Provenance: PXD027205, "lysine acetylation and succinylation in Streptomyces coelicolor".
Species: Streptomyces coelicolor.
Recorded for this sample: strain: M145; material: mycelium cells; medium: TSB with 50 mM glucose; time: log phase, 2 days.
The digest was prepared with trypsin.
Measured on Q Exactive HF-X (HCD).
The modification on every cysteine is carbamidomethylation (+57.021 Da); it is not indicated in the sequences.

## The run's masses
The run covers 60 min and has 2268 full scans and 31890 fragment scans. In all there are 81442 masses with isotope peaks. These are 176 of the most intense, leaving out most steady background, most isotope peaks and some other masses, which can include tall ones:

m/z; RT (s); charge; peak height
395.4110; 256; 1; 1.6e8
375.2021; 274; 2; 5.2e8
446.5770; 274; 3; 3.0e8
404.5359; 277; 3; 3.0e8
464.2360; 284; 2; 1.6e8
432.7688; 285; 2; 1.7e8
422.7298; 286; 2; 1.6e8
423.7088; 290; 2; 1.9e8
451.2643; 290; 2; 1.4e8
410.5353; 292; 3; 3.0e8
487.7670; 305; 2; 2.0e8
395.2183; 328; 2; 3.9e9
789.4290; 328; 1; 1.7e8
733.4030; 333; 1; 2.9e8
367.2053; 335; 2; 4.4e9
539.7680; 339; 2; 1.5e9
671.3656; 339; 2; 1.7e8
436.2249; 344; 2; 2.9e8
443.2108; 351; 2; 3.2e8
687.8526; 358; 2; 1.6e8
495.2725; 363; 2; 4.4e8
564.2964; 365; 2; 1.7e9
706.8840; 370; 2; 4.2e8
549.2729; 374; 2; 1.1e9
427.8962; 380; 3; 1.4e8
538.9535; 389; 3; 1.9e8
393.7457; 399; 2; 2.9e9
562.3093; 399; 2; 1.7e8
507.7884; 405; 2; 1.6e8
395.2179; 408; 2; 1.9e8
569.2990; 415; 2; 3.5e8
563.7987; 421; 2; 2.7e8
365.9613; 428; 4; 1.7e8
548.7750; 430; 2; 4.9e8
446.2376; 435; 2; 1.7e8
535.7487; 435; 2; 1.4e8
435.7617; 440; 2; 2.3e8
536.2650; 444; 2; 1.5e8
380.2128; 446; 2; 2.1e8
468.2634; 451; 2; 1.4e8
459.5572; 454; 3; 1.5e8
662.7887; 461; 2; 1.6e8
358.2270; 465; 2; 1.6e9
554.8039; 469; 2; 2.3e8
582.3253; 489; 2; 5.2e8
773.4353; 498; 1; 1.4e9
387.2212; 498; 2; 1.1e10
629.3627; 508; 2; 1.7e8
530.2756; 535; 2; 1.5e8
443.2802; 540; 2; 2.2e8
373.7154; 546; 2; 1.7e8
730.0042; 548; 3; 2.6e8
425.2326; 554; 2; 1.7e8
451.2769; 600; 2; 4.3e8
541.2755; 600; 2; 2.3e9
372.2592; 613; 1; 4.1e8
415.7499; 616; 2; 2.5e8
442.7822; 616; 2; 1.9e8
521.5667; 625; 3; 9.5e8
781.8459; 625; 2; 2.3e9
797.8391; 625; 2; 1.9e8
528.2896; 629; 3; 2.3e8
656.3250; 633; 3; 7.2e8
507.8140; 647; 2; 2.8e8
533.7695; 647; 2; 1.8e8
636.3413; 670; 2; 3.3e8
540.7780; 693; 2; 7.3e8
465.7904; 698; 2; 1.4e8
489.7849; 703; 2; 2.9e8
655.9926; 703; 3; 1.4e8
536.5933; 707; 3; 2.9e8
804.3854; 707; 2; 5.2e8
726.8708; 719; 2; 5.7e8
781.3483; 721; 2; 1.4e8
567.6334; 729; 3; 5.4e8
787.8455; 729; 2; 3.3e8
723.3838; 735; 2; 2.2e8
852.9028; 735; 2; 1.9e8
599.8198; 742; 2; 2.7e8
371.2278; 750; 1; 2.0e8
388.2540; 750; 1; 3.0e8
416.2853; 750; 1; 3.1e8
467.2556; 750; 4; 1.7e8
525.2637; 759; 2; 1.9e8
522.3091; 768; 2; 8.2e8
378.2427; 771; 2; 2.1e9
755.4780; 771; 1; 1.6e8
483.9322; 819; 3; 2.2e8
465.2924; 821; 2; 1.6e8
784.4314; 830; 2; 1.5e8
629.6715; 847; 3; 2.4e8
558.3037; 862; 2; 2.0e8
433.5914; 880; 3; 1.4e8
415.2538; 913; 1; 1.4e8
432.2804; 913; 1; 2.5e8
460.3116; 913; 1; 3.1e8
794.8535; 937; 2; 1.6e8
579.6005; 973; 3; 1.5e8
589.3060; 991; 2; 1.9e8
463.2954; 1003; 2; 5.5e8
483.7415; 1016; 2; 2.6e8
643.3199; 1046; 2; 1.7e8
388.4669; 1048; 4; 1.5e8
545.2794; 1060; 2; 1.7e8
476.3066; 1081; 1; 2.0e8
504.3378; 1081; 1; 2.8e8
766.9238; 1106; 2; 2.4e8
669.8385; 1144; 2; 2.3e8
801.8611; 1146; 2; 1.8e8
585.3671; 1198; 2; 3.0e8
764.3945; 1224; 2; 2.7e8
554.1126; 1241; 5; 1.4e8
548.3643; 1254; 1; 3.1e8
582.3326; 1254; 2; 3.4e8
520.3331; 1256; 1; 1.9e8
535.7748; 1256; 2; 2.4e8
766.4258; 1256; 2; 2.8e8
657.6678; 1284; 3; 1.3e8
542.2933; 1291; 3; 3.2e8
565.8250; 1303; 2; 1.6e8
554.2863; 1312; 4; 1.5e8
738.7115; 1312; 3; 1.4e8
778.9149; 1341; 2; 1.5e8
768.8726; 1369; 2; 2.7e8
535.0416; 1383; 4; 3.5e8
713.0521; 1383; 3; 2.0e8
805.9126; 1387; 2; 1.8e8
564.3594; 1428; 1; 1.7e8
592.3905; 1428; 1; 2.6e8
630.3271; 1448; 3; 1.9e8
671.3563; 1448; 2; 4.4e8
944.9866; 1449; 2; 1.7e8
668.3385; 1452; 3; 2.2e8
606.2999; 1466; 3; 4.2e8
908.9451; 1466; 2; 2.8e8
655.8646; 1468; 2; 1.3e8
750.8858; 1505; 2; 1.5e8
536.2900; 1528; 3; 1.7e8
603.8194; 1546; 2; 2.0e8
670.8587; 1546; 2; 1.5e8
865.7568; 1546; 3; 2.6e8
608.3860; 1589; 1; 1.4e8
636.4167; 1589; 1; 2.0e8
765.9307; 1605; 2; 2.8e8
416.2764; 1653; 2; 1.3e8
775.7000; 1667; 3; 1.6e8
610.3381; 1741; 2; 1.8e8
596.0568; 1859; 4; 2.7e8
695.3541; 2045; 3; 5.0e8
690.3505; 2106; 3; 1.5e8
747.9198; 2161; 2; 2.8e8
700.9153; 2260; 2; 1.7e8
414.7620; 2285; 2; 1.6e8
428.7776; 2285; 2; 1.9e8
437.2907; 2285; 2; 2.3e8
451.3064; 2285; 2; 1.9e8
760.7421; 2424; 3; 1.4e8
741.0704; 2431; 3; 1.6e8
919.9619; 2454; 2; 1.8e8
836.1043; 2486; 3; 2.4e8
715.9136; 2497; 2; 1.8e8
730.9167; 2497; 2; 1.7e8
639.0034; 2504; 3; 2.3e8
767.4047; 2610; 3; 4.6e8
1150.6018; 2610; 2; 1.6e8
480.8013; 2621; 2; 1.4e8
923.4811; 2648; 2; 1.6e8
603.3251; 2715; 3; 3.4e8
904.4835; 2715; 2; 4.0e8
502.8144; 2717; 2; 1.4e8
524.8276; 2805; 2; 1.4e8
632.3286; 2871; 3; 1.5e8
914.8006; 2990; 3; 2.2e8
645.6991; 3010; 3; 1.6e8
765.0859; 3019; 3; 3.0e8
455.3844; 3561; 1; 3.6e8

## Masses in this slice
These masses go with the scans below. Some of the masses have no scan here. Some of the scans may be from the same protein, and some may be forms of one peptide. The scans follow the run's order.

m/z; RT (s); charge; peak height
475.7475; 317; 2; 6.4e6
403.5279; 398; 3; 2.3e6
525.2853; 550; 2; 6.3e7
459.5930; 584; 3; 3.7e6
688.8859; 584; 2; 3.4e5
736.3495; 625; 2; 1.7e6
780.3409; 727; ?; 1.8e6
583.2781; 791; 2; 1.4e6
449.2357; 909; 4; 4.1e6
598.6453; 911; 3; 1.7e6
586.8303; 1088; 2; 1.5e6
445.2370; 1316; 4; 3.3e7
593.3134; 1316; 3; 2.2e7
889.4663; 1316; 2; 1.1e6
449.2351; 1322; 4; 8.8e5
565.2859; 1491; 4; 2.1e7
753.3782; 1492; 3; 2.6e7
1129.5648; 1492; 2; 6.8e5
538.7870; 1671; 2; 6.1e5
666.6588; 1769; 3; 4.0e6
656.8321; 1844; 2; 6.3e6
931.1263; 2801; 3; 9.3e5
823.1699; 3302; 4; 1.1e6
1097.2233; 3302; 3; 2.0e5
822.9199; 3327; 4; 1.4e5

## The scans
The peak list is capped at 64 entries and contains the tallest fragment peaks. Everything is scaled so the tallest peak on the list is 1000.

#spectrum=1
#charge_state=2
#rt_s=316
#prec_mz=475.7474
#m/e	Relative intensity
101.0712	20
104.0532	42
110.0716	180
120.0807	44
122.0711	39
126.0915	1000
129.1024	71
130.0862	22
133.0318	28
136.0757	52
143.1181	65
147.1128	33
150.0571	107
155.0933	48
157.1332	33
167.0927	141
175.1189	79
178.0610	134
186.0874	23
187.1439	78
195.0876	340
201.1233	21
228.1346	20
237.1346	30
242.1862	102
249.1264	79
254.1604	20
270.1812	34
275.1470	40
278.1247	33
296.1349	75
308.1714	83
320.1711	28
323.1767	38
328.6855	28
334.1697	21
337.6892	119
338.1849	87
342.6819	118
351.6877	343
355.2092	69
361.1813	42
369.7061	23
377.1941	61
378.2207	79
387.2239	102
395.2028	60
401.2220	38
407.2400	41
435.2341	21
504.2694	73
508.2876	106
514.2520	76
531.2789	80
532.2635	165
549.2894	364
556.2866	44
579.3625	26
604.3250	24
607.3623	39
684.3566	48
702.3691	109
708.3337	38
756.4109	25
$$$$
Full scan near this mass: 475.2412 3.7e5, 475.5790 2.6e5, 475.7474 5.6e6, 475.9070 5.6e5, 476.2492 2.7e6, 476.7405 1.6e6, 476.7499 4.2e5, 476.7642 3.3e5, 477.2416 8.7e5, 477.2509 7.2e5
What each peak is:
150.0571,y1
249.1264,y2
556.2866,y4
756.4109,y6
195.0876,b2
296.1349,b3
395.2028,b4
532.2635,b5
702.3691,b6
351.6877,b6(2+)
401.2220,b7(2+)
369.7061,y6-18(2+)
278.1247,b3-18
377.1941,b4-18
514.2520,b5-18
684.3566,b6-18
342.6819,b6-18(2+)
167.0927,a2
504.2694,a5
320.1711,internal-HTV-18
338.1849,internal-HTV
407.2400,internal-VHK[+42.0106]
508.2876,internal-TVHK[+42.0106]
104.0532,imm(M)
110.0716,imm(H)
126.0915,imm(K(ac)-17)
143.1181,imm(K(ac))
Putative peptide: GHTVHK[+42.0106]VM 0.99
From: Succinate--CoA ligase [ADP-forming] subunit beta 1 (sucC1, Q9KY56)

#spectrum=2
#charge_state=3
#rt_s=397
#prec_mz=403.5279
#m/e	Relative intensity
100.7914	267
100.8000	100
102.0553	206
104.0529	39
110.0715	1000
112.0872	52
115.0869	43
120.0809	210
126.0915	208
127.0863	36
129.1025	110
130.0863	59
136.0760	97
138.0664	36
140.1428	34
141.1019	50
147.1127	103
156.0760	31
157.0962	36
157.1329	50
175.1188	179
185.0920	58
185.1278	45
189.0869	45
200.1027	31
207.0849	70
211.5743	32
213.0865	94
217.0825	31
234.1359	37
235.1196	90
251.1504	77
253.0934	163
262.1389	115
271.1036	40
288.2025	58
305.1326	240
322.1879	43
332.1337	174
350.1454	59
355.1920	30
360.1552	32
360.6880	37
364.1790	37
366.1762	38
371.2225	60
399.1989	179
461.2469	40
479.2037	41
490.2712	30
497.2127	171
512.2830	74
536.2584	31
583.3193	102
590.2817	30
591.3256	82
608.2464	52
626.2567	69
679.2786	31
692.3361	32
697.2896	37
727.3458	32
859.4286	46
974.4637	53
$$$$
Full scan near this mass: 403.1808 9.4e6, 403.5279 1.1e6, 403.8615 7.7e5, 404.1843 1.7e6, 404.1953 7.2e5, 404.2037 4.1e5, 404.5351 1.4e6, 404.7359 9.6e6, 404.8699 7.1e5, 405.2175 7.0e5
What each peak is:
147.1127,y1
262.1389,y2
399.1989,y3
200.1027,y3(2+)
512.2830,y4
583.3193,y5
859.4286,y7
974.4637,y8
536.2584,y9(2+)
235.1196,b2
350.1454,b3
497.2127,b4
626.2567,b5
697.2896,b6
129.1025,y1-18
130.0863,y1-17
332.1337,b3-18
479.2037,b4-18
608.2464,b5-18
679.2786,b6-18
157.1329,internal-AL-28
185.0920,internal-PD-28
185.1278,internal-AL
213.0865,internal-PD
251.1504,internal-LH
253.0934,internal-HD
322.1879,internal-ALH
360.1552,internal-PDF
366.1762,internal-LHD
102.0553,imm(E)
110.0715,imm(H)
120.0809,imm(F)
Putative peptide: HPDFEALHDK 0.99
From: Succinate--CoA ligase [ADP-forming] subunit beta 1 (sucC1, Q9KY56)

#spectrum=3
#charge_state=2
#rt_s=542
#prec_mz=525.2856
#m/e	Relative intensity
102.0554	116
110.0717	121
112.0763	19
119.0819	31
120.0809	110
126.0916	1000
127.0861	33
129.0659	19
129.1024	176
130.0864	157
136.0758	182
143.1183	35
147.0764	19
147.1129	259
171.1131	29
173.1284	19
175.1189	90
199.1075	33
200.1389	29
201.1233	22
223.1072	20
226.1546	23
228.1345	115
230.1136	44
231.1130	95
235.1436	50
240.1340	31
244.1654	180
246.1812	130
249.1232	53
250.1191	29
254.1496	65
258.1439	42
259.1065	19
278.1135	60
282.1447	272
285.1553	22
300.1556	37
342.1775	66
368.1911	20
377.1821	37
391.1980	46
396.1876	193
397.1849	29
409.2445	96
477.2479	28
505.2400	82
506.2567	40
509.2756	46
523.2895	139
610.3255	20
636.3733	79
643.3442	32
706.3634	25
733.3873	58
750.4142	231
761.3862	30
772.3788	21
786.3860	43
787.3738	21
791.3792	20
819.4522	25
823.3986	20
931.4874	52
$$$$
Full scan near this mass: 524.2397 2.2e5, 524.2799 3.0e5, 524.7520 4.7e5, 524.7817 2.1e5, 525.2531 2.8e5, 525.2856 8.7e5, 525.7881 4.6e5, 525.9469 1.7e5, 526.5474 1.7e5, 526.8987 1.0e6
What each peak is:
147.1129,y1
246.1812,y2
409.2445,y3
523.2895,y4
636.3733,y5
750.4142,y6
300.1556,b2
129.1024,y1-18
130.0864,y1-17
506.2567,y4-17
733.3873,y6-17
282.1447,b2-18
396.1876,b3-18
509.2756,b4-18
786.3860,b6-18
102.0554,a1
342.1775,internal-NLN
377.1821,internal-NYV
391.1980,internal-LNY
505.2400,internal-NLNY
126.0916,imm(K(ac)-17)
136.0758,imm(Y)
143.1183,imm(K(ac))
Putative peptide: EK[+42.0106]NLNYVK 0.99
From: Succinate--CoA ligase [ADP-forming] subunit beta 1 (sucC1, Q9KY56)

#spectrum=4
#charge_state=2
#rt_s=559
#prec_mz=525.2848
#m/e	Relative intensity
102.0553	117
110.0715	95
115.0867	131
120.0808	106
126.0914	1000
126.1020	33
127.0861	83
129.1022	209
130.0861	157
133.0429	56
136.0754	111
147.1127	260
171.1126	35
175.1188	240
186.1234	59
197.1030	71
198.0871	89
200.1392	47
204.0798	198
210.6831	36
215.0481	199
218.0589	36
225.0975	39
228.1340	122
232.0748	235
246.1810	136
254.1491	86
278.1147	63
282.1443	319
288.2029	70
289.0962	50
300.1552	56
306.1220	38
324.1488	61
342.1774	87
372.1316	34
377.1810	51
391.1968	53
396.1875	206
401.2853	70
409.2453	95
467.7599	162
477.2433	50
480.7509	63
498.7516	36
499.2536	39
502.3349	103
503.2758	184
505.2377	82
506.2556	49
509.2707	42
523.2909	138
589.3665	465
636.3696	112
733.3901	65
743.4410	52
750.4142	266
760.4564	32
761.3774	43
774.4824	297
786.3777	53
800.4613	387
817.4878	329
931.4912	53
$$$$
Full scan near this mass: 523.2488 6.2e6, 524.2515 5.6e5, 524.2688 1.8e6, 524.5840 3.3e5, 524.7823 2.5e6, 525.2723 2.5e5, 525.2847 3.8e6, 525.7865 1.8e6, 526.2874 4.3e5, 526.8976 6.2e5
The same precursor as scan 3 and at about the same time. Recurring here: scan 3's b2, y1, y2, y3, y4, y5 and y6.
What each peak is:
147.1127,y1
246.1810,y2
409.2453,y3
523.2909,y4
636.3696,y5
750.4142,y6
300.1552,b2
129.1022,y1-18
130.0861,y1-17
506.2556,y4-17
733.3901,y6-17
282.1443,b2-18
396.1875,b3-18
509.2707,b4-18
786.3777,b6-18
102.0553,a1
342.1774,internal-NLN
377.1810,internal-NYV
391.1968,internal-LNY
505.2377,internal-NLNY
126.0914,imm(K(ac)-17)
136.0754,imm(Y)
Putative peptide: EK[+42.0106]NLNYVK 0.99
From: Succinate--CoA ligase [ADP-forming] subunit beta 1 (sucC1, Q9KY56)

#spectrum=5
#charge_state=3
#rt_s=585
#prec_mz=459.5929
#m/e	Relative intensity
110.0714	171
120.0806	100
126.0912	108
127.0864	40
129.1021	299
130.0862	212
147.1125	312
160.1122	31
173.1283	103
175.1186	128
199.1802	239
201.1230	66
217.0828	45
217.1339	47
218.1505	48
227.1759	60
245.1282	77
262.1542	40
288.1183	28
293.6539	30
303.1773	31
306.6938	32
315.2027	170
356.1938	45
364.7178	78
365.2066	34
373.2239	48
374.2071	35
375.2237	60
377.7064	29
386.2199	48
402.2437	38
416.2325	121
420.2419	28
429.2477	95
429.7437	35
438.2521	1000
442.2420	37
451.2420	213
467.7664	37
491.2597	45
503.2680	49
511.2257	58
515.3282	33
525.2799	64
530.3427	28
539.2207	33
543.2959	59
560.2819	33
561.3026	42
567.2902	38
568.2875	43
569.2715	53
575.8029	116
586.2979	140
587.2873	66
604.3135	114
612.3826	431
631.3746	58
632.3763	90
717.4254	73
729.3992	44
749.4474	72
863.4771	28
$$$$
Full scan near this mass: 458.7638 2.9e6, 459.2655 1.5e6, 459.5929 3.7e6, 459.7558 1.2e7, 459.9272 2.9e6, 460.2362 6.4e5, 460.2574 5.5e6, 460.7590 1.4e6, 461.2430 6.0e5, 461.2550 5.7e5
What each peak is:
175.1186,y1
303.1773,y2
402.2437,y3
515.3282,y4
612.3826,y5
306.6938,y5(2+)
749.4474,y6
375.2237,y6(2+)
863.4771,y7
467.7664,y8(2+)
525.2799,y9(2+)
575.8029,y10(2+)
227.1759,b2
567.2902,y10-17(2+)
199.1802,a2
288.1183,internal-TDA
110.0714,imm(H)
Putative peptide: ILTDANHPLVQR 0.99
From: Succinate--CoA ligase [ADP-forming] subunit beta 1 (sucC1, Q9KY56)

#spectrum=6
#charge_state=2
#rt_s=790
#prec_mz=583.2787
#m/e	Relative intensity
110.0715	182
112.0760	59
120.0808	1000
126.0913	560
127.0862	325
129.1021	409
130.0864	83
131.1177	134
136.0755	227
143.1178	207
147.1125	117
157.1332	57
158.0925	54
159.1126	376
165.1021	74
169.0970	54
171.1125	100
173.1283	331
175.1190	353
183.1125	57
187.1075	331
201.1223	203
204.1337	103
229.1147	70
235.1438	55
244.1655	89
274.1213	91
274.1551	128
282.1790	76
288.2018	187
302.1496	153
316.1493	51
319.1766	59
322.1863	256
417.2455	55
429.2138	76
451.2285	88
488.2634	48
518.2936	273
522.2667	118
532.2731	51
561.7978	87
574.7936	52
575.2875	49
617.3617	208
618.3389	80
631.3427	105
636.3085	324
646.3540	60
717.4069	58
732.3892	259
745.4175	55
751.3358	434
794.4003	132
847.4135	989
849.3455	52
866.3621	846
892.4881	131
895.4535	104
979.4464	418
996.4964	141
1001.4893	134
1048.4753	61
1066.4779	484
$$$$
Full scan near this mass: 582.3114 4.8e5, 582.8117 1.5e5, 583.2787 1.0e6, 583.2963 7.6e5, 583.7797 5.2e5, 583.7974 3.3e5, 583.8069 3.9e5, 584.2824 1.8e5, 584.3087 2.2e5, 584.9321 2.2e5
What each peak is:
175.1190,y1
322.1863,y2
451.2285,y3
522.2667,y4
636.3085,y5
751.3358,y6
866.3621,y7
979.4464,y8
1066.4779,y9
187.1075,b2
158.0925,y1-17
1048.4753,y9-18
169.0970,b2-18
282.1790,b3-18
159.1126,a2
173.1283,internal-SL-28
183.1125,internal-SL-18
201.1223,internal-SL
316.1493,internal-SLD
120.0808,imm(F)
Putative peptide: VSLDDNAEFR 0.99
From: Succinate--CoA ligase [ADP-forming] subunit beta 1 (sucC1, Q9KY56)

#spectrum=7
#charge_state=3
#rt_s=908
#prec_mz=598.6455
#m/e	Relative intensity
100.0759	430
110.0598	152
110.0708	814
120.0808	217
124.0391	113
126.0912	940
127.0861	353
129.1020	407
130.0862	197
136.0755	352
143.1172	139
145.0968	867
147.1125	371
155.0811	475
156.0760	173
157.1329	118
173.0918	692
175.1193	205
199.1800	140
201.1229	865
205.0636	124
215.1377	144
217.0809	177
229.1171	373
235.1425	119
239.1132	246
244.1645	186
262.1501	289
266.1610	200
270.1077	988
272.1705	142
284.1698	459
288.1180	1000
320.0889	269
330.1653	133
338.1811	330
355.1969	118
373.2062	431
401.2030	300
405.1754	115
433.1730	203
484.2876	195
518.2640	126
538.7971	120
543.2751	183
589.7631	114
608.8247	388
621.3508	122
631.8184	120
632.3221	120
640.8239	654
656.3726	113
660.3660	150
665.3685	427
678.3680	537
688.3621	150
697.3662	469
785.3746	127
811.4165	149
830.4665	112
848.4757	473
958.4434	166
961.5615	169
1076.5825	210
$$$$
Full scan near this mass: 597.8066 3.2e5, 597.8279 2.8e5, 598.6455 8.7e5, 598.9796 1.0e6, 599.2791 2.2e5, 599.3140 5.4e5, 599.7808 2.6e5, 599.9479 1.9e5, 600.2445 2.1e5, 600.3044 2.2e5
What each peak is:
147.1125,y1
284.1698,y2
484.2876,y4
621.3508,y5
678.3680,y6
848.4757,y7
961.5615,y8
1076.5825,y9
538.7971,y9(2+)
640.8239,y11(2+)
697.3662,y12(2+)
811.4165,y14(2+)
173.0918,b2
288.1180,b3
401.2030,b4
129.1020,y1-18
130.0862,y1-17
266.1610,y2-18
830.4665,y7-18
608.8247,y11-64(2+)
631.8184,y11-18(2+)
665.3685,y12-64(2+)
688.3621,y12-18(2+)
155.0811,b2-18
270.1077,b3-18
145.0968,a2
373.2062,a4
201.1229,internal-TV
205.0636,internal-GM[+15.9949]
217.0809,internal-TD
229.1171,internal-DI
239.1132,internal-HT
320.0889,internal-GM[+15.9949]D
330.1653,internal-TDI
338.1811,internal-HTV
433.1730,internal-LGM[+15.9949]D
110.0708,imm(H)
126.0912,imm(K(ac)-17)
143.1172,imm(K(ac))
632.3221,y11-18(2+)+i
Putative peptide: ATDILGM[+15.9949]DIK[+42.0106]GHTVHK 0.99
From: Succinate--CoA ligase [ADP-forming] subunit beta 1 (sucC1, Q9KY56)

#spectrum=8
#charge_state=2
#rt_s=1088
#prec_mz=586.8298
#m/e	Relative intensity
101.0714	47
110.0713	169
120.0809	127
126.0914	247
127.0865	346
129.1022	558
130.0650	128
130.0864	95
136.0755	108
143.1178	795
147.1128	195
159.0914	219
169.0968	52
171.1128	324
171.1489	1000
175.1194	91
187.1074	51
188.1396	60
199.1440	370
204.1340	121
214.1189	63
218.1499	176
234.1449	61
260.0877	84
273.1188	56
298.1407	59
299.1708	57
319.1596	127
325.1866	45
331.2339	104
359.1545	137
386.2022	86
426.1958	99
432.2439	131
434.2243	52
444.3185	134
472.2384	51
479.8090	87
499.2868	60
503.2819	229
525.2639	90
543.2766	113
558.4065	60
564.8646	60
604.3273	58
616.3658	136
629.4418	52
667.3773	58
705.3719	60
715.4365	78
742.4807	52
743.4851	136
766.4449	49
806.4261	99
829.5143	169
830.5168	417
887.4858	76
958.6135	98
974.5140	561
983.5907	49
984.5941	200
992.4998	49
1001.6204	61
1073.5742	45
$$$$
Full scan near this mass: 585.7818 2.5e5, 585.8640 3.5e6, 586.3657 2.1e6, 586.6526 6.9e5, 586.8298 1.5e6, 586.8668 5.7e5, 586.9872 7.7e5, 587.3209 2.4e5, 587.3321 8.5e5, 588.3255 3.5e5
What each peak is:
147.1128,y1
204.1340,y2
319.1596,y3
432.2439,y4
503.2819,y5
616.3658,y6
715.4365,y7
887.4858,y9
974.5140,y10
1073.5742,y11
199.1440,b2
129.1022,y1-18
130.0864,y1-17
187.1074,y2-17
325.1866,b4-18
171.1489,a2
260.0877,internal-SGD
359.1545,internal-VSGD
Putative peptide: VVSGDVIALDGK 0.99
From: Succinate--CoA ligase [ADP-forming] subunit beta 1 (sucC1, Q9KY56)

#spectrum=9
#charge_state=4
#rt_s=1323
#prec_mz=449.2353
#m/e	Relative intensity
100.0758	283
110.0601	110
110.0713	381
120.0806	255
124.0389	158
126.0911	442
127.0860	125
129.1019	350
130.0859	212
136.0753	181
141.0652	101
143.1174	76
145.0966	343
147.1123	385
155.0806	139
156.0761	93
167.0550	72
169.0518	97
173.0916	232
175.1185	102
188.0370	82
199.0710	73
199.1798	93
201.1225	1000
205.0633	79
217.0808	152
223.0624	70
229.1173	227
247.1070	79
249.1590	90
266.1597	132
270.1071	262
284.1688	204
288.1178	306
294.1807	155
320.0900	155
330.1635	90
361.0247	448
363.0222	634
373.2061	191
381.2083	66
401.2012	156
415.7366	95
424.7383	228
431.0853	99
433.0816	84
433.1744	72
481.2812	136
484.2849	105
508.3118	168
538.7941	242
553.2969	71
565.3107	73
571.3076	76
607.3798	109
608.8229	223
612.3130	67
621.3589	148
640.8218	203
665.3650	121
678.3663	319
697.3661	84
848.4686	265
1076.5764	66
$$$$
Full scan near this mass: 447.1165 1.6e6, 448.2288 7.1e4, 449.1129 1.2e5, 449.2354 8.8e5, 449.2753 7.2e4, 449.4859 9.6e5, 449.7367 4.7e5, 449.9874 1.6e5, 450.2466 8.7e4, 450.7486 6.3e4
Same neutral mass as scan 7, at another charge, but 7 min later. Recurring here: scan 7's y2, y4, y6, y7, y9, y9(2+), y11(2+) and y12(2+).
What each peak is:
147.1123,y1
284.1688,y2
484.2849,y4
678.3663,y6
848.4686,y7
424.7383,y7(2+)
481.2812,y8(2+)
1076.5764,y9
538.7941,y9(2+)
612.3130,y10(2+)
640.8218,y11(2+)
697.3661,y12(2+)
173.0916,b2
288.1178,b3
401.2012,b4
571.3076,b6
129.1019,y1-18
130.0859,y1-17
266.1597,y2-18
415.7366,y7-18(2+)
608.8229,y11-64(2+)
665.3650,y12-64(2+)
155.0806,b2-18
270.1071,b3-18
553.2969,b6-18
145.0966,a2
373.2061,a4
320.0900,internal-GM[+15.9949]D
330.1635,internal-TDI
433.1744,internal-LGM[+15.9949]D
110.0713,imm(H)
126.0911,imm(K(ac)-17)
143.1174,imm(K(ac))
Putative peptide: ATDILGM[+15.9949]DIK[+42.0106]GHTVHK 0.99
From: Succinate--CoA ligase [ADP-forming] subunit beta 1 (sucC1, Q9KY56)

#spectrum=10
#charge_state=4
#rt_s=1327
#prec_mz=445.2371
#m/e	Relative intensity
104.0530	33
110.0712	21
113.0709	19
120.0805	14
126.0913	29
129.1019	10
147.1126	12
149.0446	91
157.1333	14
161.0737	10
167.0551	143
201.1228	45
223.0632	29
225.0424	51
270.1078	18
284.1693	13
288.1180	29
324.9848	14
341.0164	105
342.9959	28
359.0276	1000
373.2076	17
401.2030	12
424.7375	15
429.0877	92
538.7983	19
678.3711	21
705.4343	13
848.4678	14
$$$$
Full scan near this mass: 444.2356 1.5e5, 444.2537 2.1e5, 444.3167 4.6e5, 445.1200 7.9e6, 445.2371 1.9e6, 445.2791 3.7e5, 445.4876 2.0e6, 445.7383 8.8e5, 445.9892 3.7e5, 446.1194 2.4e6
Relative to scan 9, the neutral mass is about 15.99 Da lighter. The peaks in common include scan 9's b3, b4, y1, y2, y6, y7, y7(2+) and y9(2+).
What each peak is:
147.1126,y1
284.1693,y2
678.3711,y6
848.4678,y7
424.7375,y7(2+)
538.7983,y9(2+)
288.1180,b3
401.2030,b4
129.1019,y1-18
270.1078,b3-18
373.2076,a4
104.0530,imm(M)
110.0712,imm(H)
126.0913,imm(K(ac)-17)
Putative peptide: ATDILGMDIK[+42.0106]GHTVHK 0.90
From: Succinate--CoA ligase [ADP-forming] subunit beta 1 (sucC1, Q9KY56)

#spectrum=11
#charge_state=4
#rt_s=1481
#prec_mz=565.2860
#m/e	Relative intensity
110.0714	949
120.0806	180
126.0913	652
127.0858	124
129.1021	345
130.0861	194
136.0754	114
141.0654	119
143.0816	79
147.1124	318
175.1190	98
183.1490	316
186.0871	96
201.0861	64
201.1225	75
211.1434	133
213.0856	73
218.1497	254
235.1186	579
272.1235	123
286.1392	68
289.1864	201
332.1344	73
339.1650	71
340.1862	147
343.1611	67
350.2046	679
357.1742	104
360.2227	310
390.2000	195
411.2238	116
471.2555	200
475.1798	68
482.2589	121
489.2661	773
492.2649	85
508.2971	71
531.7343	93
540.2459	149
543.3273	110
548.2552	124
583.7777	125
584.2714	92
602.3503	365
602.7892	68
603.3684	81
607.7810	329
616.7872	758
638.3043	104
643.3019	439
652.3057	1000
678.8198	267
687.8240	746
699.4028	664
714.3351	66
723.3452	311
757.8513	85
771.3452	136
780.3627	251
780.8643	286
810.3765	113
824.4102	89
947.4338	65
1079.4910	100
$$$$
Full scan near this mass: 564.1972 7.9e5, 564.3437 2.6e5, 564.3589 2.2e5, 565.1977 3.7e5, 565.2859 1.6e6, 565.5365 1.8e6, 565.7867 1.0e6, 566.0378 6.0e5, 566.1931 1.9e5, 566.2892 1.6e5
What each peak is:
147.1124,y1
218.1497,y2
289.1864,y3
360.2227,y4
489.2661,y5
602.3503,y6
699.4028,y7
350.2046,y7(2+)
235.1186,b2
810.3765,b7
947.4338,b8
531.7343,b9(2+)
616.7872,b10(2+)
652.3057,b11(2+)
687.8240,b12(2+)
723.3452,b13(2+)
780.3627,b14(2+)
129.1021,y1-18
130.0861,y1-17
201.1225,y2-17
471.2555,y5-18
332.1344,b3-18
607.7810,b10-18(2+)
643.3019,b11-18(2+)
678.8198,b12-18(2+)
714.3351,b13-18(2+)
143.0816,internal-AA
183.1490,internal-PL-28
186.0871,internal-AN
201.0861,internal-EA
211.1434,internal-PL
213.0856,internal-PD
272.1235,internal-EAA
286.1392,internal-DK[+42.0106]
340.1862,internal-PLE
343.1611,internal-EAAA
357.1742,internal-DK[+42.0106]A
411.2238,internal-PLEA
482.2589,internal-PLEAA
110.0714,imm(H)
120.0806,imm(F)
126.0913,imm(K(ac)-17)
780.8643,b14(2+)+i
Putative peptide: HPDFEALHDK[+42.0106]AAANPLEAAAK 0.99
From: Succinate--CoA ligase [ADP-forming] subunit beta 1 (sucC1, Q9KY56)

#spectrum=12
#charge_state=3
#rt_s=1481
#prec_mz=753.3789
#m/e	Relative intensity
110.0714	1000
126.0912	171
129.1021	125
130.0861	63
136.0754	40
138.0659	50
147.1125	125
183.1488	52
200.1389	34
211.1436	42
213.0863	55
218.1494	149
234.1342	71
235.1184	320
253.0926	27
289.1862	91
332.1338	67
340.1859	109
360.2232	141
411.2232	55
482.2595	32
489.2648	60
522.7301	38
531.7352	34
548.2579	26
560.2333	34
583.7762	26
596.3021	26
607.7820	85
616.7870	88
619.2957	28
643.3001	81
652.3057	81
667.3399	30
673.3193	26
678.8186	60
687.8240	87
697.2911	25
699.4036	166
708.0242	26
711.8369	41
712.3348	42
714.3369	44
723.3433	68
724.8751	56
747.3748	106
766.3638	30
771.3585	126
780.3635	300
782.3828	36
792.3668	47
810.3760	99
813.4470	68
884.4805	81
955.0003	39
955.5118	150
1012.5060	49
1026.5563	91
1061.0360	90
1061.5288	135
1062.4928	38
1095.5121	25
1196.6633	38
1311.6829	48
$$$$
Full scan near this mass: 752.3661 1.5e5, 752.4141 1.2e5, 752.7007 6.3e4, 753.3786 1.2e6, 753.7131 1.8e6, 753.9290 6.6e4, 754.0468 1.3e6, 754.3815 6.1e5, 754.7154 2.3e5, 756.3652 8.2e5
Same neutral mass as scan 11, in a different charge state and at about the same time. Shared peaks include that scan's b13(2+), b14(2+), y1, y2, y3, y4, y5 and y7.
What each peak is:
147.1125,y1
218.1494,y2
289.1862,y3
360.2232,y4
489.2648,y5
699.4036,y7
813.4470,y8
884.4805,y9
955.5118,y10
1026.5563,y11
1196.6633,y12
1311.6829,y13
724.8751,y14(2+)
955.0003,y18(2+)
1012.5060,y19(2+)
1061.0360,y20(2+)
235.1184,b2
697.2911,b6
810.3760,b7
531.7352,b9(2+)
616.7870,b10(2+)
652.3057,b11(2+)
687.8240,b12(2+)
723.3433,b13(2+)
780.3635,b14(2+)
129.1021,y1-18
130.0861,y1-17
200.1389,y2-18
332.1338,b3-18
792.3668,b7-18
522.7301,b9-18(2+)
607.7820,b10-18(2+)
643.3001,b11-18(2+)
678.8186,b12-18(2+)
714.3369,b13-18(2+)
771.3585,b14-18(2+)
782.3828,a7
747.3748,parent-18(3+)
183.1488,internal-PL-28
211.1436,internal-PL
213.0863,internal-PD
253.0926,internal-HD
340.1859,internal-PLE
411.2232,internal-PLEA
482.2595,internal-PLEAA
560.2333,internal-PDFEA
673.3193,internal-PDFEAL
110.0714,imm(H)
126.0912,imm(K(ac)-17)
1061.5288,y20(2+)+i
Putative peptide: HPDFEALHDK[+42.0106]AAANPLEAAAK 0.99
From: Succinate--CoA ligase [ADP-forming] subunit beta 1 (sucC1, Q9KY56)

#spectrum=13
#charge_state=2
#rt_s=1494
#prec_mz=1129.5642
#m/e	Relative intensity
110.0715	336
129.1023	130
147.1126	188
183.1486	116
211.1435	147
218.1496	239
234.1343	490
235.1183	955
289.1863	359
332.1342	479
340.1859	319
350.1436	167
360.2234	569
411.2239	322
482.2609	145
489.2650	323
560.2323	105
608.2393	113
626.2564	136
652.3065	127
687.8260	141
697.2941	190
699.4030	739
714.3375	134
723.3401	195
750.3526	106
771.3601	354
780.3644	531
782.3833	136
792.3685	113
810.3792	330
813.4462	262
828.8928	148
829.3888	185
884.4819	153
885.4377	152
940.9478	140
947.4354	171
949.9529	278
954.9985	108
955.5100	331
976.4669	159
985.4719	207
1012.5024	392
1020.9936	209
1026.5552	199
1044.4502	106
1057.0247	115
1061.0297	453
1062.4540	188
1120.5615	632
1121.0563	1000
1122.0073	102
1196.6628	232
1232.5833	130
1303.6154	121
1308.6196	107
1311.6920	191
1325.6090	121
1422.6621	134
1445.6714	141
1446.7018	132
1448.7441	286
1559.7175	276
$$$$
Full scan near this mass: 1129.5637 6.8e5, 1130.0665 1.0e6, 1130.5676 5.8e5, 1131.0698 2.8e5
The same neutral mass as scan 12, at another charge and at about the same time. Recurring here: scan 12's y9, y10, y11, y12, y13, y18(2+), y19(2+) and y20(2+).
What each peak is:
147.1126,y1
218.1496,y2
289.1863,y3
360.2234,y4
489.2650,y5
699.4030,y7
813.4462,y8
884.4819,y9
955.5100,y10
1026.5552,y11
1196.6628,y12
1311.6920,y13
1448.7441,y14
954.9985,y18(2+)
1012.5024,y19(2+)
1061.0297,y20(2+)
235.1183,b2
350.1436,b3
626.2564,b5
697.2941,b6
810.3792,b7
947.4354,b8
1062.4540,b9
1232.5833,b10
1303.6154,b11
652.3065,b11(2+)
687.8260,b12(2+)
1445.6714,b13
723.3401,b13(2+)
1559.7175,b14
780.3644,b14(2+)
828.8928,b15(2+)
885.4377,b16(2+)
949.9529,b17(2+)
985.4719,b18(2+)
1020.9936,b19(2+)
129.1023,y1-18
332.1342,b3-18
608.2393,b5-18
792.3685,b7-18
1044.4502,b9-18
714.3375,b13-18(2+)
771.3601,b14-18(2+)
940.9478,b17-18(2+)
976.4669,b18-18(2+)
782.3833,a7
1120.5615,parent-18(2+)
1121.0563,parent-17(2+)
183.1486,internal-PL-28
211.1435,internal-PL
340.1859,internal-PLE
411.2239,internal-PLEA
482.2609,internal-PLEAA
560.2323,internal-PDFEA
110.0715,imm(H)
829.3888,b15(2+)+i
Putative peptide: HPDFEALHDK[+42.0106]AAANPLEAAAK 0.99
From: Succinate--CoA ligase [ADP-forming] subunit beta 1 (sucC1, Q9KY56)

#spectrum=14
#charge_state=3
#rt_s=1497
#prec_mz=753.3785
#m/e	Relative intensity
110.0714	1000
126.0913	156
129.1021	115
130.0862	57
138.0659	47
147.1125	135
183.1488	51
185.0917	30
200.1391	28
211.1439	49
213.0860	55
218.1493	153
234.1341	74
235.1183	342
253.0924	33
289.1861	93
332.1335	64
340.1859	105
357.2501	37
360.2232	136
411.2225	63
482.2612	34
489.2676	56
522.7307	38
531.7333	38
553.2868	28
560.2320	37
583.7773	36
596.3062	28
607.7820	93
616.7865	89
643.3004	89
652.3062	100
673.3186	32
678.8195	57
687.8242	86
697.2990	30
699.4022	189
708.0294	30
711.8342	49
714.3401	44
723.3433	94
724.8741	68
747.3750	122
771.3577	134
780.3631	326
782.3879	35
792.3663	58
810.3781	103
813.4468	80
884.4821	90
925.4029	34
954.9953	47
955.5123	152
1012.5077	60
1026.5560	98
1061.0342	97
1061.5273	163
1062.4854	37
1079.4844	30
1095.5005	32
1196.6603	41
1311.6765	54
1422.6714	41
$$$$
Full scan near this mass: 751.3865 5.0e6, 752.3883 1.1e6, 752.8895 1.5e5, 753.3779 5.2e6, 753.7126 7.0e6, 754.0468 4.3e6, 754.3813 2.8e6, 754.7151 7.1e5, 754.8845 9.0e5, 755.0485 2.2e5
Same neutral mass as scan 13, in a different charge state and at about the same time. Recurring here: scan 13's y9, y10, y11, y12, y13, y18(2+), y19(2+) and y20(2+).
What each peak is:
147.1125,y1
218.1493,y2
289.1861,y3
360.2232,y4
489.2676,y5
699.4022,y7
813.4468,y8
884.4821,y9
955.5123,y10
1026.5560,y11
1196.6603,y12
1311.6765,y13
724.8741,y14(2+)
954.9953,y18(2+)
1012.5077,y19(2+)
1061.0342,y20(2+)
235.1183,b2
697.2990,b6
810.3781,b7
531.7333,b9(2+)
616.7865,b10(2+)
652.3062,b11(2+)
687.8242,b12(2+)
723.3433,b13(2+)
780.3631,b14(2+)
129.1021,y1-18
130.0862,y1-17
200.1391,y2-18
332.1335,b3-18
792.3663,b7-18
522.7307,b9-18(2+)
607.7820,b10-18(2+)
643.3004,b11-18(2+)
678.8195,b12-18(2+)
714.3401,b13-18(2+)
771.3577,b14-18(2+)
747.3750,parent-18(3+)
183.1488,internal-PL-28
185.0917,internal-PD-28
211.1439,internal-PL
213.0860,internal-PD
253.0924,internal-HD
340.1859,internal-PLE
411.2225,internal-PLEA
482.2612,internal-PLEAA
560.2320,internal-PDFEA
673.3186,internal-PDFEAL
110.0714,imm(H)
126.0913,imm(K(ac)-17)
1061.5273,y20(2+)+i
Putative peptide: HPDFEALHDK[+42.0106]AAANPLEAAAK 0.99
From: Succinate--CoA ligase [ADP-forming] subunit beta 1 (sucC1, Q9KY56)

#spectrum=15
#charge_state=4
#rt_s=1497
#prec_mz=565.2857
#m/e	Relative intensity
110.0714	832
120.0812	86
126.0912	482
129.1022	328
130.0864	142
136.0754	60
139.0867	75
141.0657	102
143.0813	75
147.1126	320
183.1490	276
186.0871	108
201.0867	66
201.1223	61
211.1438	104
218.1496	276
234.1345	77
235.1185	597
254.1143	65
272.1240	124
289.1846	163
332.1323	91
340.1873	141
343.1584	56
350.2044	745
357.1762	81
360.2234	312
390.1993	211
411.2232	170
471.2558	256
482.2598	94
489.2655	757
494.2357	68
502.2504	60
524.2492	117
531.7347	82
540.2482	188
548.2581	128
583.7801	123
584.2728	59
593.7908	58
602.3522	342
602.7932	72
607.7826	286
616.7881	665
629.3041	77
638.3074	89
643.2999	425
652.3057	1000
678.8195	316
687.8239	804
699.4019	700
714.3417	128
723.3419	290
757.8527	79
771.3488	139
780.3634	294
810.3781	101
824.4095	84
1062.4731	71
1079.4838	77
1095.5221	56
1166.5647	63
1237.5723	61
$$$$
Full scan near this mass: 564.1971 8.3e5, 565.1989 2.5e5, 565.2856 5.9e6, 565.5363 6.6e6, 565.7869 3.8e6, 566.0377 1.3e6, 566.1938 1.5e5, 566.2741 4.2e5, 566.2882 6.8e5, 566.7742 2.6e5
The same neutral mass as scan 14, at another charge and at about the same time. Shared peaks include that scan's b13(2+), b14(2+), y1, y2, y3, y4, y5 and y7.
What each peak is:
147.1126,y1
218.1496,y2
289.1846,y3
360.2234,y4
489.2655,y5
602.3522,y6
699.4019,y7
350.2044,y7(2+)
235.1185,b2
810.3781,b7
531.7347,b9(2+)
616.7881,b10(2+)
652.3057,b11(2+)
687.8239,b12(2+)
723.3419,b13(2+)
780.3634,b14(2+)
129.1022,y1-18
130.0864,y1-17
201.1223,y2-17
471.2558,y5-18
332.1323,b3-18
607.7826,b10-18(2+)
643.2999,b11-18(2+)
678.8195,b12-18(2+)
714.3417,b13-18(2+)
143.0813,internal-AA
183.1490,internal-PL-28
186.0871,internal-AN
201.0867,internal-EA
211.1438,internal-PL
254.1143,internal-EAA-18
272.1240,internal-EAA
340.1873,internal-PLE
343.1584,internal-EAAA
357.1762,internal-DK[+42.0106]A
411.2232,internal-PLEA
482.2598,internal-PLEAA
494.2357,internal-HDK[+42.0106]A
110.0714,imm(H)
120.0812,imm(F)
126.0912,imm(K(ac)-17)
Putative peptide: HPDFEALHDK[+42.0106]AAANPLEAAAK 0.99
From: Succinate--CoA ligase [ADP-forming] subunit beta 1 (sucC1, Q9KY56)

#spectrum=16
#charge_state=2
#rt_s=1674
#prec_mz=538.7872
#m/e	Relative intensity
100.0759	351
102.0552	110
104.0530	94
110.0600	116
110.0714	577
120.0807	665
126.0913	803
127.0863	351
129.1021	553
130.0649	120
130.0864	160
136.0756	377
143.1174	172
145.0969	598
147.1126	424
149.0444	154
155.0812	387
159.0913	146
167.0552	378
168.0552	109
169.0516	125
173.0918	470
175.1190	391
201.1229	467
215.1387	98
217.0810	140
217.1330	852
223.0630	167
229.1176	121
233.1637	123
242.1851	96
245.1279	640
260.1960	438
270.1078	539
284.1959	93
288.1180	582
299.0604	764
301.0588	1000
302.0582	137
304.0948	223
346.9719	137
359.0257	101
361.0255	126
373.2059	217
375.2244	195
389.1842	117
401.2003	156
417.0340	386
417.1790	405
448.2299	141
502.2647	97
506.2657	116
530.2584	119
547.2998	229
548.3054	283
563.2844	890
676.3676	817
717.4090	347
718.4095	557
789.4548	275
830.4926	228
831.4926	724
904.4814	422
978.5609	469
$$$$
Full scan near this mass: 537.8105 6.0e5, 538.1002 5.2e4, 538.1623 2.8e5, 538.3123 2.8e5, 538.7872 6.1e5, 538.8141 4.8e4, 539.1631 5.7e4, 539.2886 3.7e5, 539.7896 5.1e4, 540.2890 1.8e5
Relative to scan 10, the neutral mass is about 701.36 Da lighter. The peaks in common include scan 10's b3, b4 and y1.
What each peak is:
147.1126,y1
260.1960,y2
375.2244,y3
506.2657,y4
563.2844,y5
676.3676,y6
789.4548,y7
904.4814,y8
173.0918,b2
288.1180,b3
401.2003,b4
129.1021,y1-18
130.0864,y1-17
242.1851,y2-18
155.0812,b2-18
270.1078,b3-18
145.0969,a2
373.2059,a4
284.1959,internal-ILG
304.0948,internal-GMD
417.1790,internal-LGMD
104.0530,imm(M)
Putative peptide: ATDILGMDIK 0.99
From: Succinate--CoA ligase [ADP-forming] subunit beta 1 (sucC1, Q9KY56)

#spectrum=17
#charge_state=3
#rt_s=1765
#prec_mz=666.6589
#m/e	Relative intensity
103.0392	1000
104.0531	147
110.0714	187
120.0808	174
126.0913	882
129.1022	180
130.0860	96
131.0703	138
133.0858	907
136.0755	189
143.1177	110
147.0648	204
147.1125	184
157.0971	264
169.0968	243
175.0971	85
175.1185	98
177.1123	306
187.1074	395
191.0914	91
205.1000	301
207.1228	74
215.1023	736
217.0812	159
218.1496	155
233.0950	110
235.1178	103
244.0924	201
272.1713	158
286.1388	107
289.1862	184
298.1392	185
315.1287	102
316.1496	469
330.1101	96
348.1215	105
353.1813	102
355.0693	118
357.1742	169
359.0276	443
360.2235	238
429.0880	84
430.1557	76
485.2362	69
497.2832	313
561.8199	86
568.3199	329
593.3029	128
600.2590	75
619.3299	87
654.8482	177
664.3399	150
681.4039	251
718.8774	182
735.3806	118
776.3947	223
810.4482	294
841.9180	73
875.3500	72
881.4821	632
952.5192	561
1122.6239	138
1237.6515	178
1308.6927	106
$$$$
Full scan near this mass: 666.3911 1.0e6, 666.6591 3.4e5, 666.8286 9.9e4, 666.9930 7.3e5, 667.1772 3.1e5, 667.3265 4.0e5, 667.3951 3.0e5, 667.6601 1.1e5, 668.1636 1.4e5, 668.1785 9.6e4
What each peak is:
147.1125,y1
218.1496,y2
289.1862,y3
360.2235,y4
497.2832,y5
568.3199,y6
681.4039,y7
810.4482,y8
881.4821,y9
952.5192,y10
1122.6239,y11
561.8199,y11(2+)
1237.6515,y12
619.3299,y12(2+)
1308.6927,y13
654.8482,y13(2+)
718.8774,y15(2+)
776.3947,y16(2+)
841.9180,y17(2+)
215.1023,b2
316.1496,b3
129.1022,y1-18
130.0860,y1-17
298.1392,b3-18
187.1074,a2
205.1000,internal-TM-28
217.0812,internal-DT
233.0950,internal-TM
244.0924,internal-DGA
286.1388,internal-DK[+42.0106]
315.1287,internal-DGAA
330.1101,internal-DTM-18
348.1215,internal-DTM
357.1742,internal-ADK[+42.0106]
104.0531,imm(M)
110.0714,imm(H)
126.0913,imm(K(ac)-17)
143.1177,imm(K(ac))
Putative peptide: VDTMDGAADK[+42.0106]AAELAHAAAK 0.99
From: Succinate--CoA ligase [ADP-forming] subunit beta 1 (sucC1, Q9KY56)

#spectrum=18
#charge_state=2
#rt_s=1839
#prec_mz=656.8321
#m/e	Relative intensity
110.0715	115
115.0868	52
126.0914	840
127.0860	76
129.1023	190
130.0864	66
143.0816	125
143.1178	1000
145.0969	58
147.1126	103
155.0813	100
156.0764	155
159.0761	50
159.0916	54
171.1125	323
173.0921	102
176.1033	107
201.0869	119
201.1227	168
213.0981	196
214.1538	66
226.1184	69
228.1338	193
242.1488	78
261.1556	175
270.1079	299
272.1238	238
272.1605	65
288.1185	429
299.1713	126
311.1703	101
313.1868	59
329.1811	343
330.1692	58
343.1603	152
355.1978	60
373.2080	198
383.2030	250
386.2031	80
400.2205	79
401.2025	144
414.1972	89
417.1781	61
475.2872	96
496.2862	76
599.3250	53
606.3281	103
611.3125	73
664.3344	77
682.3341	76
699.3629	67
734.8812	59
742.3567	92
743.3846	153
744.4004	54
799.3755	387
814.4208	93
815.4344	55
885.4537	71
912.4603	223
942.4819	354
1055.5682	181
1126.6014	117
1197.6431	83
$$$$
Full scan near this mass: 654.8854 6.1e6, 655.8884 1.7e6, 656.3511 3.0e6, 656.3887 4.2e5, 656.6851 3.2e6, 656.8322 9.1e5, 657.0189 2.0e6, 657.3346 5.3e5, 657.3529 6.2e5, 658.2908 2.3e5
Against scan 10, the neutral mass is about 465.27 Da lighter. Shared peaks include that scan's b3 and b4. Shifted by that mass: scan 10's y6 to 213.0981 (y2 here), y7 to 383.2030 (y3 here).
What each peak is:
156.0764,y1
213.0981,y2
383.2030,y3
496.2862,y4
611.3125,y5
742.3567,y6
799.3755,y7
912.4603,y8
173.0921,b2
288.1185,b3
401.2025,b4
155.0813,b2-18
270.1079,b3-18
145.0969,a2
373.2080,a4
417.1781,internal-LGMD
110.0715,imm(H)
126.0914,imm(K(ac)-17)
143.1178,imm(K(ac))
Putative peptide: ATDILGMDIK[+42.0106]GH 0.99
From: Succinate--CoA ligase [ADP-forming] subunit beta 1 (sucC1, Q9KY56)

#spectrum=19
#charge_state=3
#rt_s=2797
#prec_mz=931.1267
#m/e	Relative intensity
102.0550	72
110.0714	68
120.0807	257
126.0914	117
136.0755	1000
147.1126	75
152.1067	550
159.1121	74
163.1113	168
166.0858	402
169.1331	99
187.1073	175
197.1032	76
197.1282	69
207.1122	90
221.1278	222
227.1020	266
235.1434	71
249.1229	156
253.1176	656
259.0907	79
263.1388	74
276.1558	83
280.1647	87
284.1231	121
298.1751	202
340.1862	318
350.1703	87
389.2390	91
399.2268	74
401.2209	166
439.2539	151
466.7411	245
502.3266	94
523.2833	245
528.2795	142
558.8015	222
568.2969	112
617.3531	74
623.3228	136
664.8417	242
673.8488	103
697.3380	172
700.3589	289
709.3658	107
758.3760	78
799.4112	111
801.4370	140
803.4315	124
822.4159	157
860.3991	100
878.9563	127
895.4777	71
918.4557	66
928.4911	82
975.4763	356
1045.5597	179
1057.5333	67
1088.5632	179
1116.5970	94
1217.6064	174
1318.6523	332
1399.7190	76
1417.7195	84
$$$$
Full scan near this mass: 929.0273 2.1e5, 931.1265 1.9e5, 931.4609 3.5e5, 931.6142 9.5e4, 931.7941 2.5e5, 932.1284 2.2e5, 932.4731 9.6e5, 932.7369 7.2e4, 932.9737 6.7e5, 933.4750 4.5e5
What each peak is:
166.0858,y1
253.1176,y2
801.4370,b7
401.2209,b7(2+)
466.7411,b8(2+)
1045.5597,b9
523.2833,b9(2+)
1116.5970,b10
558.8015,b10(2+)
623.3228,b11(2+)
673.8488,b12(2+)
1417.7195,b13
709.3658,b13(2+)
822.4159,b15(2+)
878.9563,b16(2+)
928.4911,b17(2+)
1057.5333,b19(2+)
664.8417,b12-18(2+)
1399.7190,b13-18
700.3589,b13-18(2+)
159.1121,internal-VS-28
187.1073,internal-VS
227.1020,internal-PE
235.1434,internal-YV-28
259.0907,internal-EE
263.1388,internal-YV
340.1862,internal-PEI
350.1703,internal-YVS
439.2539,internal-PEIV
568.2969,internal-PEIVE
697.3380,internal-PEIVEE
102.0550,imm(E)
110.0714,imm(H)
120.0807,imm(F)
126.0914,imm(K(ac)-17)
136.0755,imm(Y)
Putative peptide: GHTVHK[+42.0106]VMIAETAPEIVEEYYVSF 0.99
From: Succinate--CoA ligase [ADP-forming] subunit beta 1 (sucC1, Q9KY56)

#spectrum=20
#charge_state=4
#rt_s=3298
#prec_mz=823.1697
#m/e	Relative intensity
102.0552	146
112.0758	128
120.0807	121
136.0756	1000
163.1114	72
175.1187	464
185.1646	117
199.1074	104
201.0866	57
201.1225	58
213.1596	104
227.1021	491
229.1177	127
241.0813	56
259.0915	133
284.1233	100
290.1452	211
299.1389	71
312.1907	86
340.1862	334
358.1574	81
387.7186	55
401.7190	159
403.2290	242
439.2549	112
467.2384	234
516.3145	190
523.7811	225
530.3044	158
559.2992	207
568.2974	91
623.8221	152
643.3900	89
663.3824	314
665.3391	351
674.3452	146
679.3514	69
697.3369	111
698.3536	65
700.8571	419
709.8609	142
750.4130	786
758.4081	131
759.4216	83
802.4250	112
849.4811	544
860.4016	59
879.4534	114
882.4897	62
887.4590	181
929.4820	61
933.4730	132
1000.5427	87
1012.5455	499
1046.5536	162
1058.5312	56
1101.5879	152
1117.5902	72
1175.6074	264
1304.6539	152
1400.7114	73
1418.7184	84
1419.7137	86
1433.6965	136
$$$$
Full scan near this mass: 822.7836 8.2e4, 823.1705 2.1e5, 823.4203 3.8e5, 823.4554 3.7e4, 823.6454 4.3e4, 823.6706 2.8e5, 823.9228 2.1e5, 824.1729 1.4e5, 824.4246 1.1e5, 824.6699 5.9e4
What each peak is:
175.1187,y1
290.1452,y2
403.2290,y3
516.3145,y4
663.3824,y5
750.4130,y6
849.4811,y7
1012.5455,y8
1175.6074,y9
1304.6539,y10
1433.6965,y11
802.4250,b7
401.7190,b7(2+)
933.4730,b8
467.2384,b8(2+)
1046.5536,b9
523.7811,b9(2+)
1117.5902,b10
559.2992,b10(2+)
623.8221,b11(2+)
674.3452,b12(2+)
1418.7184,b13
709.8609,b13(2+)
879.4534,b16(2+)
665.3391,b12-18(2+)
1400.7114,b13-18
700.8571,b13-18(2+)
185.1646,internal-IV-28
199.1074,internal-PE-28
201.0866,internal-AE
201.1225,internal-TV
213.1596,internal-IV
227.1021,internal-PE
229.1177,internal-VE
241.0813,internal-EE-18
259.0915,internal-EE
340.1862,internal-PEI
358.1574,internal-VEE
439.2549,internal-PEIV
568.2974,internal-PEIVE
697.3369,internal-PEIVEE
102.0552,imm(E)
120.0807,imm(F)
136.0756,imm(Y)
1419.7137,b13+i
Putative peptide: GHTVHK[+43.0058]VMIAETAPEIVEEYYVSFLLDR 0.85
From: Succinate--CoA ligase [ADP-forming] subunit beta 1 (sucC1, Q9KY56)

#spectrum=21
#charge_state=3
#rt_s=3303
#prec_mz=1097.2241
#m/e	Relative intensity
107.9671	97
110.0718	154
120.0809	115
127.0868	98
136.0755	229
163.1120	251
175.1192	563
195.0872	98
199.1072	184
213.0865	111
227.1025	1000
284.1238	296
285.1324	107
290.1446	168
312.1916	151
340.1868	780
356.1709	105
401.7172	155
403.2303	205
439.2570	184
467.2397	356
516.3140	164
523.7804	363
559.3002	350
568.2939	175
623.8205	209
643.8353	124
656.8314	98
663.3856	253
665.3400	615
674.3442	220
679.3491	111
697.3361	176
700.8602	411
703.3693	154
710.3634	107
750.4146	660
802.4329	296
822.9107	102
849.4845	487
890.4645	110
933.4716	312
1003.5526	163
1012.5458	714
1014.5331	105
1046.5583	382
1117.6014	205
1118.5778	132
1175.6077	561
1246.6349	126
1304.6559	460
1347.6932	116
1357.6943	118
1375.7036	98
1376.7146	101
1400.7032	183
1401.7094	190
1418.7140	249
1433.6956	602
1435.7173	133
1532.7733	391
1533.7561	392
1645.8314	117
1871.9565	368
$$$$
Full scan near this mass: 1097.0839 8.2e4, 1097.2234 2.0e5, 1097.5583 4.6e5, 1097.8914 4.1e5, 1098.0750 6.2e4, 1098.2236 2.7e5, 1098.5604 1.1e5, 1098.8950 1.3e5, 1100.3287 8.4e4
Same neutral mass as scan 20, at another charge and at about the same time. Recurring here: scan 20's y4, y5, y6, y7, y8, y9, y10 and y11.
What each peak is:
175.1192,y1
290.1446,y2
403.2303,y3
516.3140,y4
663.3856,y5
750.4146,y6
849.4845,y7
1012.5458,y8
1175.6077,y9
1304.6559,y10
1433.6956,y11
1532.7733,y12
1645.8314,y13
1871.9565,y15
195.0872,b2
703.3693,b6
802.4329,b7
401.7172,b7(2+)
933.4716,b8
467.2397,b8(2+)
1046.5583,b9
523.7804,b9(2+)
1117.6014,b10
559.3002,b10(2+)
1246.6349,b11
623.8205,b11(2+)
1347.6932,b12
674.3442,b12(2+)
1418.7140,b13
822.9107,b15(2+)
665.3400,b12-18(2+)
1400.7032,b13-18
1401.7094,b13-17
700.8602,b13-18(2+)
1435.7173,b25-17(2+)
199.1072,internal-PE-28
227.1025,internal-PE
340.1868,internal-PEI
439.2570,internal-PEIV
568.2939,internal-PEIVE
697.3361,internal-PEIVEE
110.0718,imm(H)
120.0809,imm(F)
136.0755,imm(Y)
Putative peptide: GHTVHK[+43.0058]VMIAETAPEIVEEYYVSFLLDR 0.85
From: Succinate--CoA ligase [ADP-forming] subunit beta 1 (sucC1, Q9KY56)

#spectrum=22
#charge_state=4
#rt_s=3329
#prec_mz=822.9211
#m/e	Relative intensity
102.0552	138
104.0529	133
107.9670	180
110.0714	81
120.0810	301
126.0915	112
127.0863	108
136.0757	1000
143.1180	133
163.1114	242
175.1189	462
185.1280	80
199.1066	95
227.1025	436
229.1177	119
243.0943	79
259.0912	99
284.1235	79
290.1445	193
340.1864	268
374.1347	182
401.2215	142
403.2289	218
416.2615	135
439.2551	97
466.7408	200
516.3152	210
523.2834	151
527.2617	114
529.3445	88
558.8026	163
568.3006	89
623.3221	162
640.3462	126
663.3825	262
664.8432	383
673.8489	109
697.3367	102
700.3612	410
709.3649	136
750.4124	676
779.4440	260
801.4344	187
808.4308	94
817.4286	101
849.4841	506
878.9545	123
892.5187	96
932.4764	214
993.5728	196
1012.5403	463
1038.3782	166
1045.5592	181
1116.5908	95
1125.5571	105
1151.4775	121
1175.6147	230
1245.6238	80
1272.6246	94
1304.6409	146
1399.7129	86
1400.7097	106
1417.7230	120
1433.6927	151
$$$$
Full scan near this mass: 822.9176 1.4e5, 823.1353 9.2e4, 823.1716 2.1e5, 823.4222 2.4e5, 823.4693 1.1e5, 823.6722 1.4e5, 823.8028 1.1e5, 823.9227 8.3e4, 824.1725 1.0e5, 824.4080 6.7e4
Compared with scan 19, this peptide measures about 497.30 Da heavier. The peaks in common include scan 19's b9(2+), b10, b10(2+), b11(2+), b12(2+), b13, b13(2+) and b16(2+). Moved by the same mass: that scan's y1 to 663.3825 (y5 here), y2 to 750.4124 (y6 here).
What each peak is:
175.1189,y1
290.1445,y2
403.2289,y3
516.3152,y4
663.3825,y5
750.4124,y6
849.4841,y7
1012.5403,y8
1175.6147,y9
1304.6409,y10
1433.6927,y11
801.4344,b7
401.2215,b7(2+)
932.4764,b8
466.7408,b8(2+)
1045.5592,b9
523.2834,b9(2+)
1116.5908,b10
558.8026,b10(2+)
623.3221,b11(2+)
673.8489,b12(2+)
1417.7230,b13
709.3649,b13(2+)
878.9545,b16(2+)
664.8432,b12-18(2+)
1399.7129,b13-18
700.3612,b13-18(2+)
185.1280,internal-IA
199.1066,internal-PE-28
227.1025,internal-PE
229.1177,internal-VE
259.0912,internal-EE
340.1864,internal-PEI
439.2551,internal-PEIV
568.3006,internal-PEIVE
697.3367,internal-PEIVEE
102.0552,imm(E)
104.0529,imm(M)
110.0714,imm(H)
120.0810,imm(F)
126.0915,imm(K(ac)-17)
136.0757,imm(Y)
143.1180,imm(K(ac))
1400.7097,b13-18+i
Putative peptide: GHTVHK[+42.0106]VMIAETAPEIVEEYYVSFLLDR 0.99
From: Succinate--CoA ligase [ADP-forming] subunit beta 1 (sucC1, Q9KY56)

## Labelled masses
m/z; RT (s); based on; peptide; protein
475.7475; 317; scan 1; GHTVHK[+42.0106]VM; sucC1
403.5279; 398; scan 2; HPDFEALHDK; sucC1
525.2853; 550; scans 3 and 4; EK[+42.0106]NLNYVK; sucC1
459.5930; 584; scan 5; ILTDANHPLVQR; sucC1
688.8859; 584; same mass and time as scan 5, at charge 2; ILTDANHPLVQR; sucC1
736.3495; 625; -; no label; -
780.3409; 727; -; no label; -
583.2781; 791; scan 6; VSLDDNAEFR; sucC1
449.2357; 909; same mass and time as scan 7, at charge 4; ATDILGM[+15.9949]DIK[+42.0106]GHTVHK; sucC1
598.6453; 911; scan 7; ATDILGM[+15.9949]DIK[+42.0106]GHTVHK; sucC1
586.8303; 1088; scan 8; VVSGDVIALDGK; sucC1
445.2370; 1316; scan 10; ATDILGMDIK[+42.0106]GHTVHK; sucC1
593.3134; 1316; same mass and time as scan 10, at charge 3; ATDILGMDIK[+42.0106]GHTVHK; sucC1
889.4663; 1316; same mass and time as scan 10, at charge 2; ATDILGMDIK[+42.0106]GHTVHK; sucC1
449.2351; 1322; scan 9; ATDILGM[+15.9949]DIK[+42.0106]GHTVHK; sucC1
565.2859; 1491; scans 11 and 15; HPDFEALHDK[+42.0106]AAANPLEAAAK; sucC1
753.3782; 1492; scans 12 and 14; HPDFEALHDK[+42.0106]AAANPLEAAAK; sucC1
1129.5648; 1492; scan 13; HPDFEALHDK[+42.0106]AAANPLEAAAK; sucC1
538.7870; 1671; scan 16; ATDILGMDIK; sucC1
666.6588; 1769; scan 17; VDTMDGAADK[+42.0106]AAELAHAAAK; sucC1
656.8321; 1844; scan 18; ATDILGMDIK[+42.0106]GH; sucC1
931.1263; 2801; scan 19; GHTVHK[+42.0106]VMIAETAPEIVEEYYVSF; sucC1
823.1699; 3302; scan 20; GHTVHK[+43.0058]VMIAETAPEIVEEYYVSFLLDR; sucC1
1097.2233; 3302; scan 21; GHTVHK[+43.0058]VMIAETAPEIVEEYYVSFLLDR; sucC1
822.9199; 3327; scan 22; GHTVHK[+42.0106]VMIAETAPEIVEEYYVSFLLDR; sucC1

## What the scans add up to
- Scans 1, 2, 3, 4, 5, 6, 7, 8, 9, 10, 11, 12, 13, 14, 15, 16, 17, 18, 19, 20, 21 and 22: 13 peptides of Succinate--CoA ligase [ADP-forming] subunit beta 1 (sucC1, Q9KY56). These scans cover residues 72-109, 197-247 and 363-394 of its 394 residues.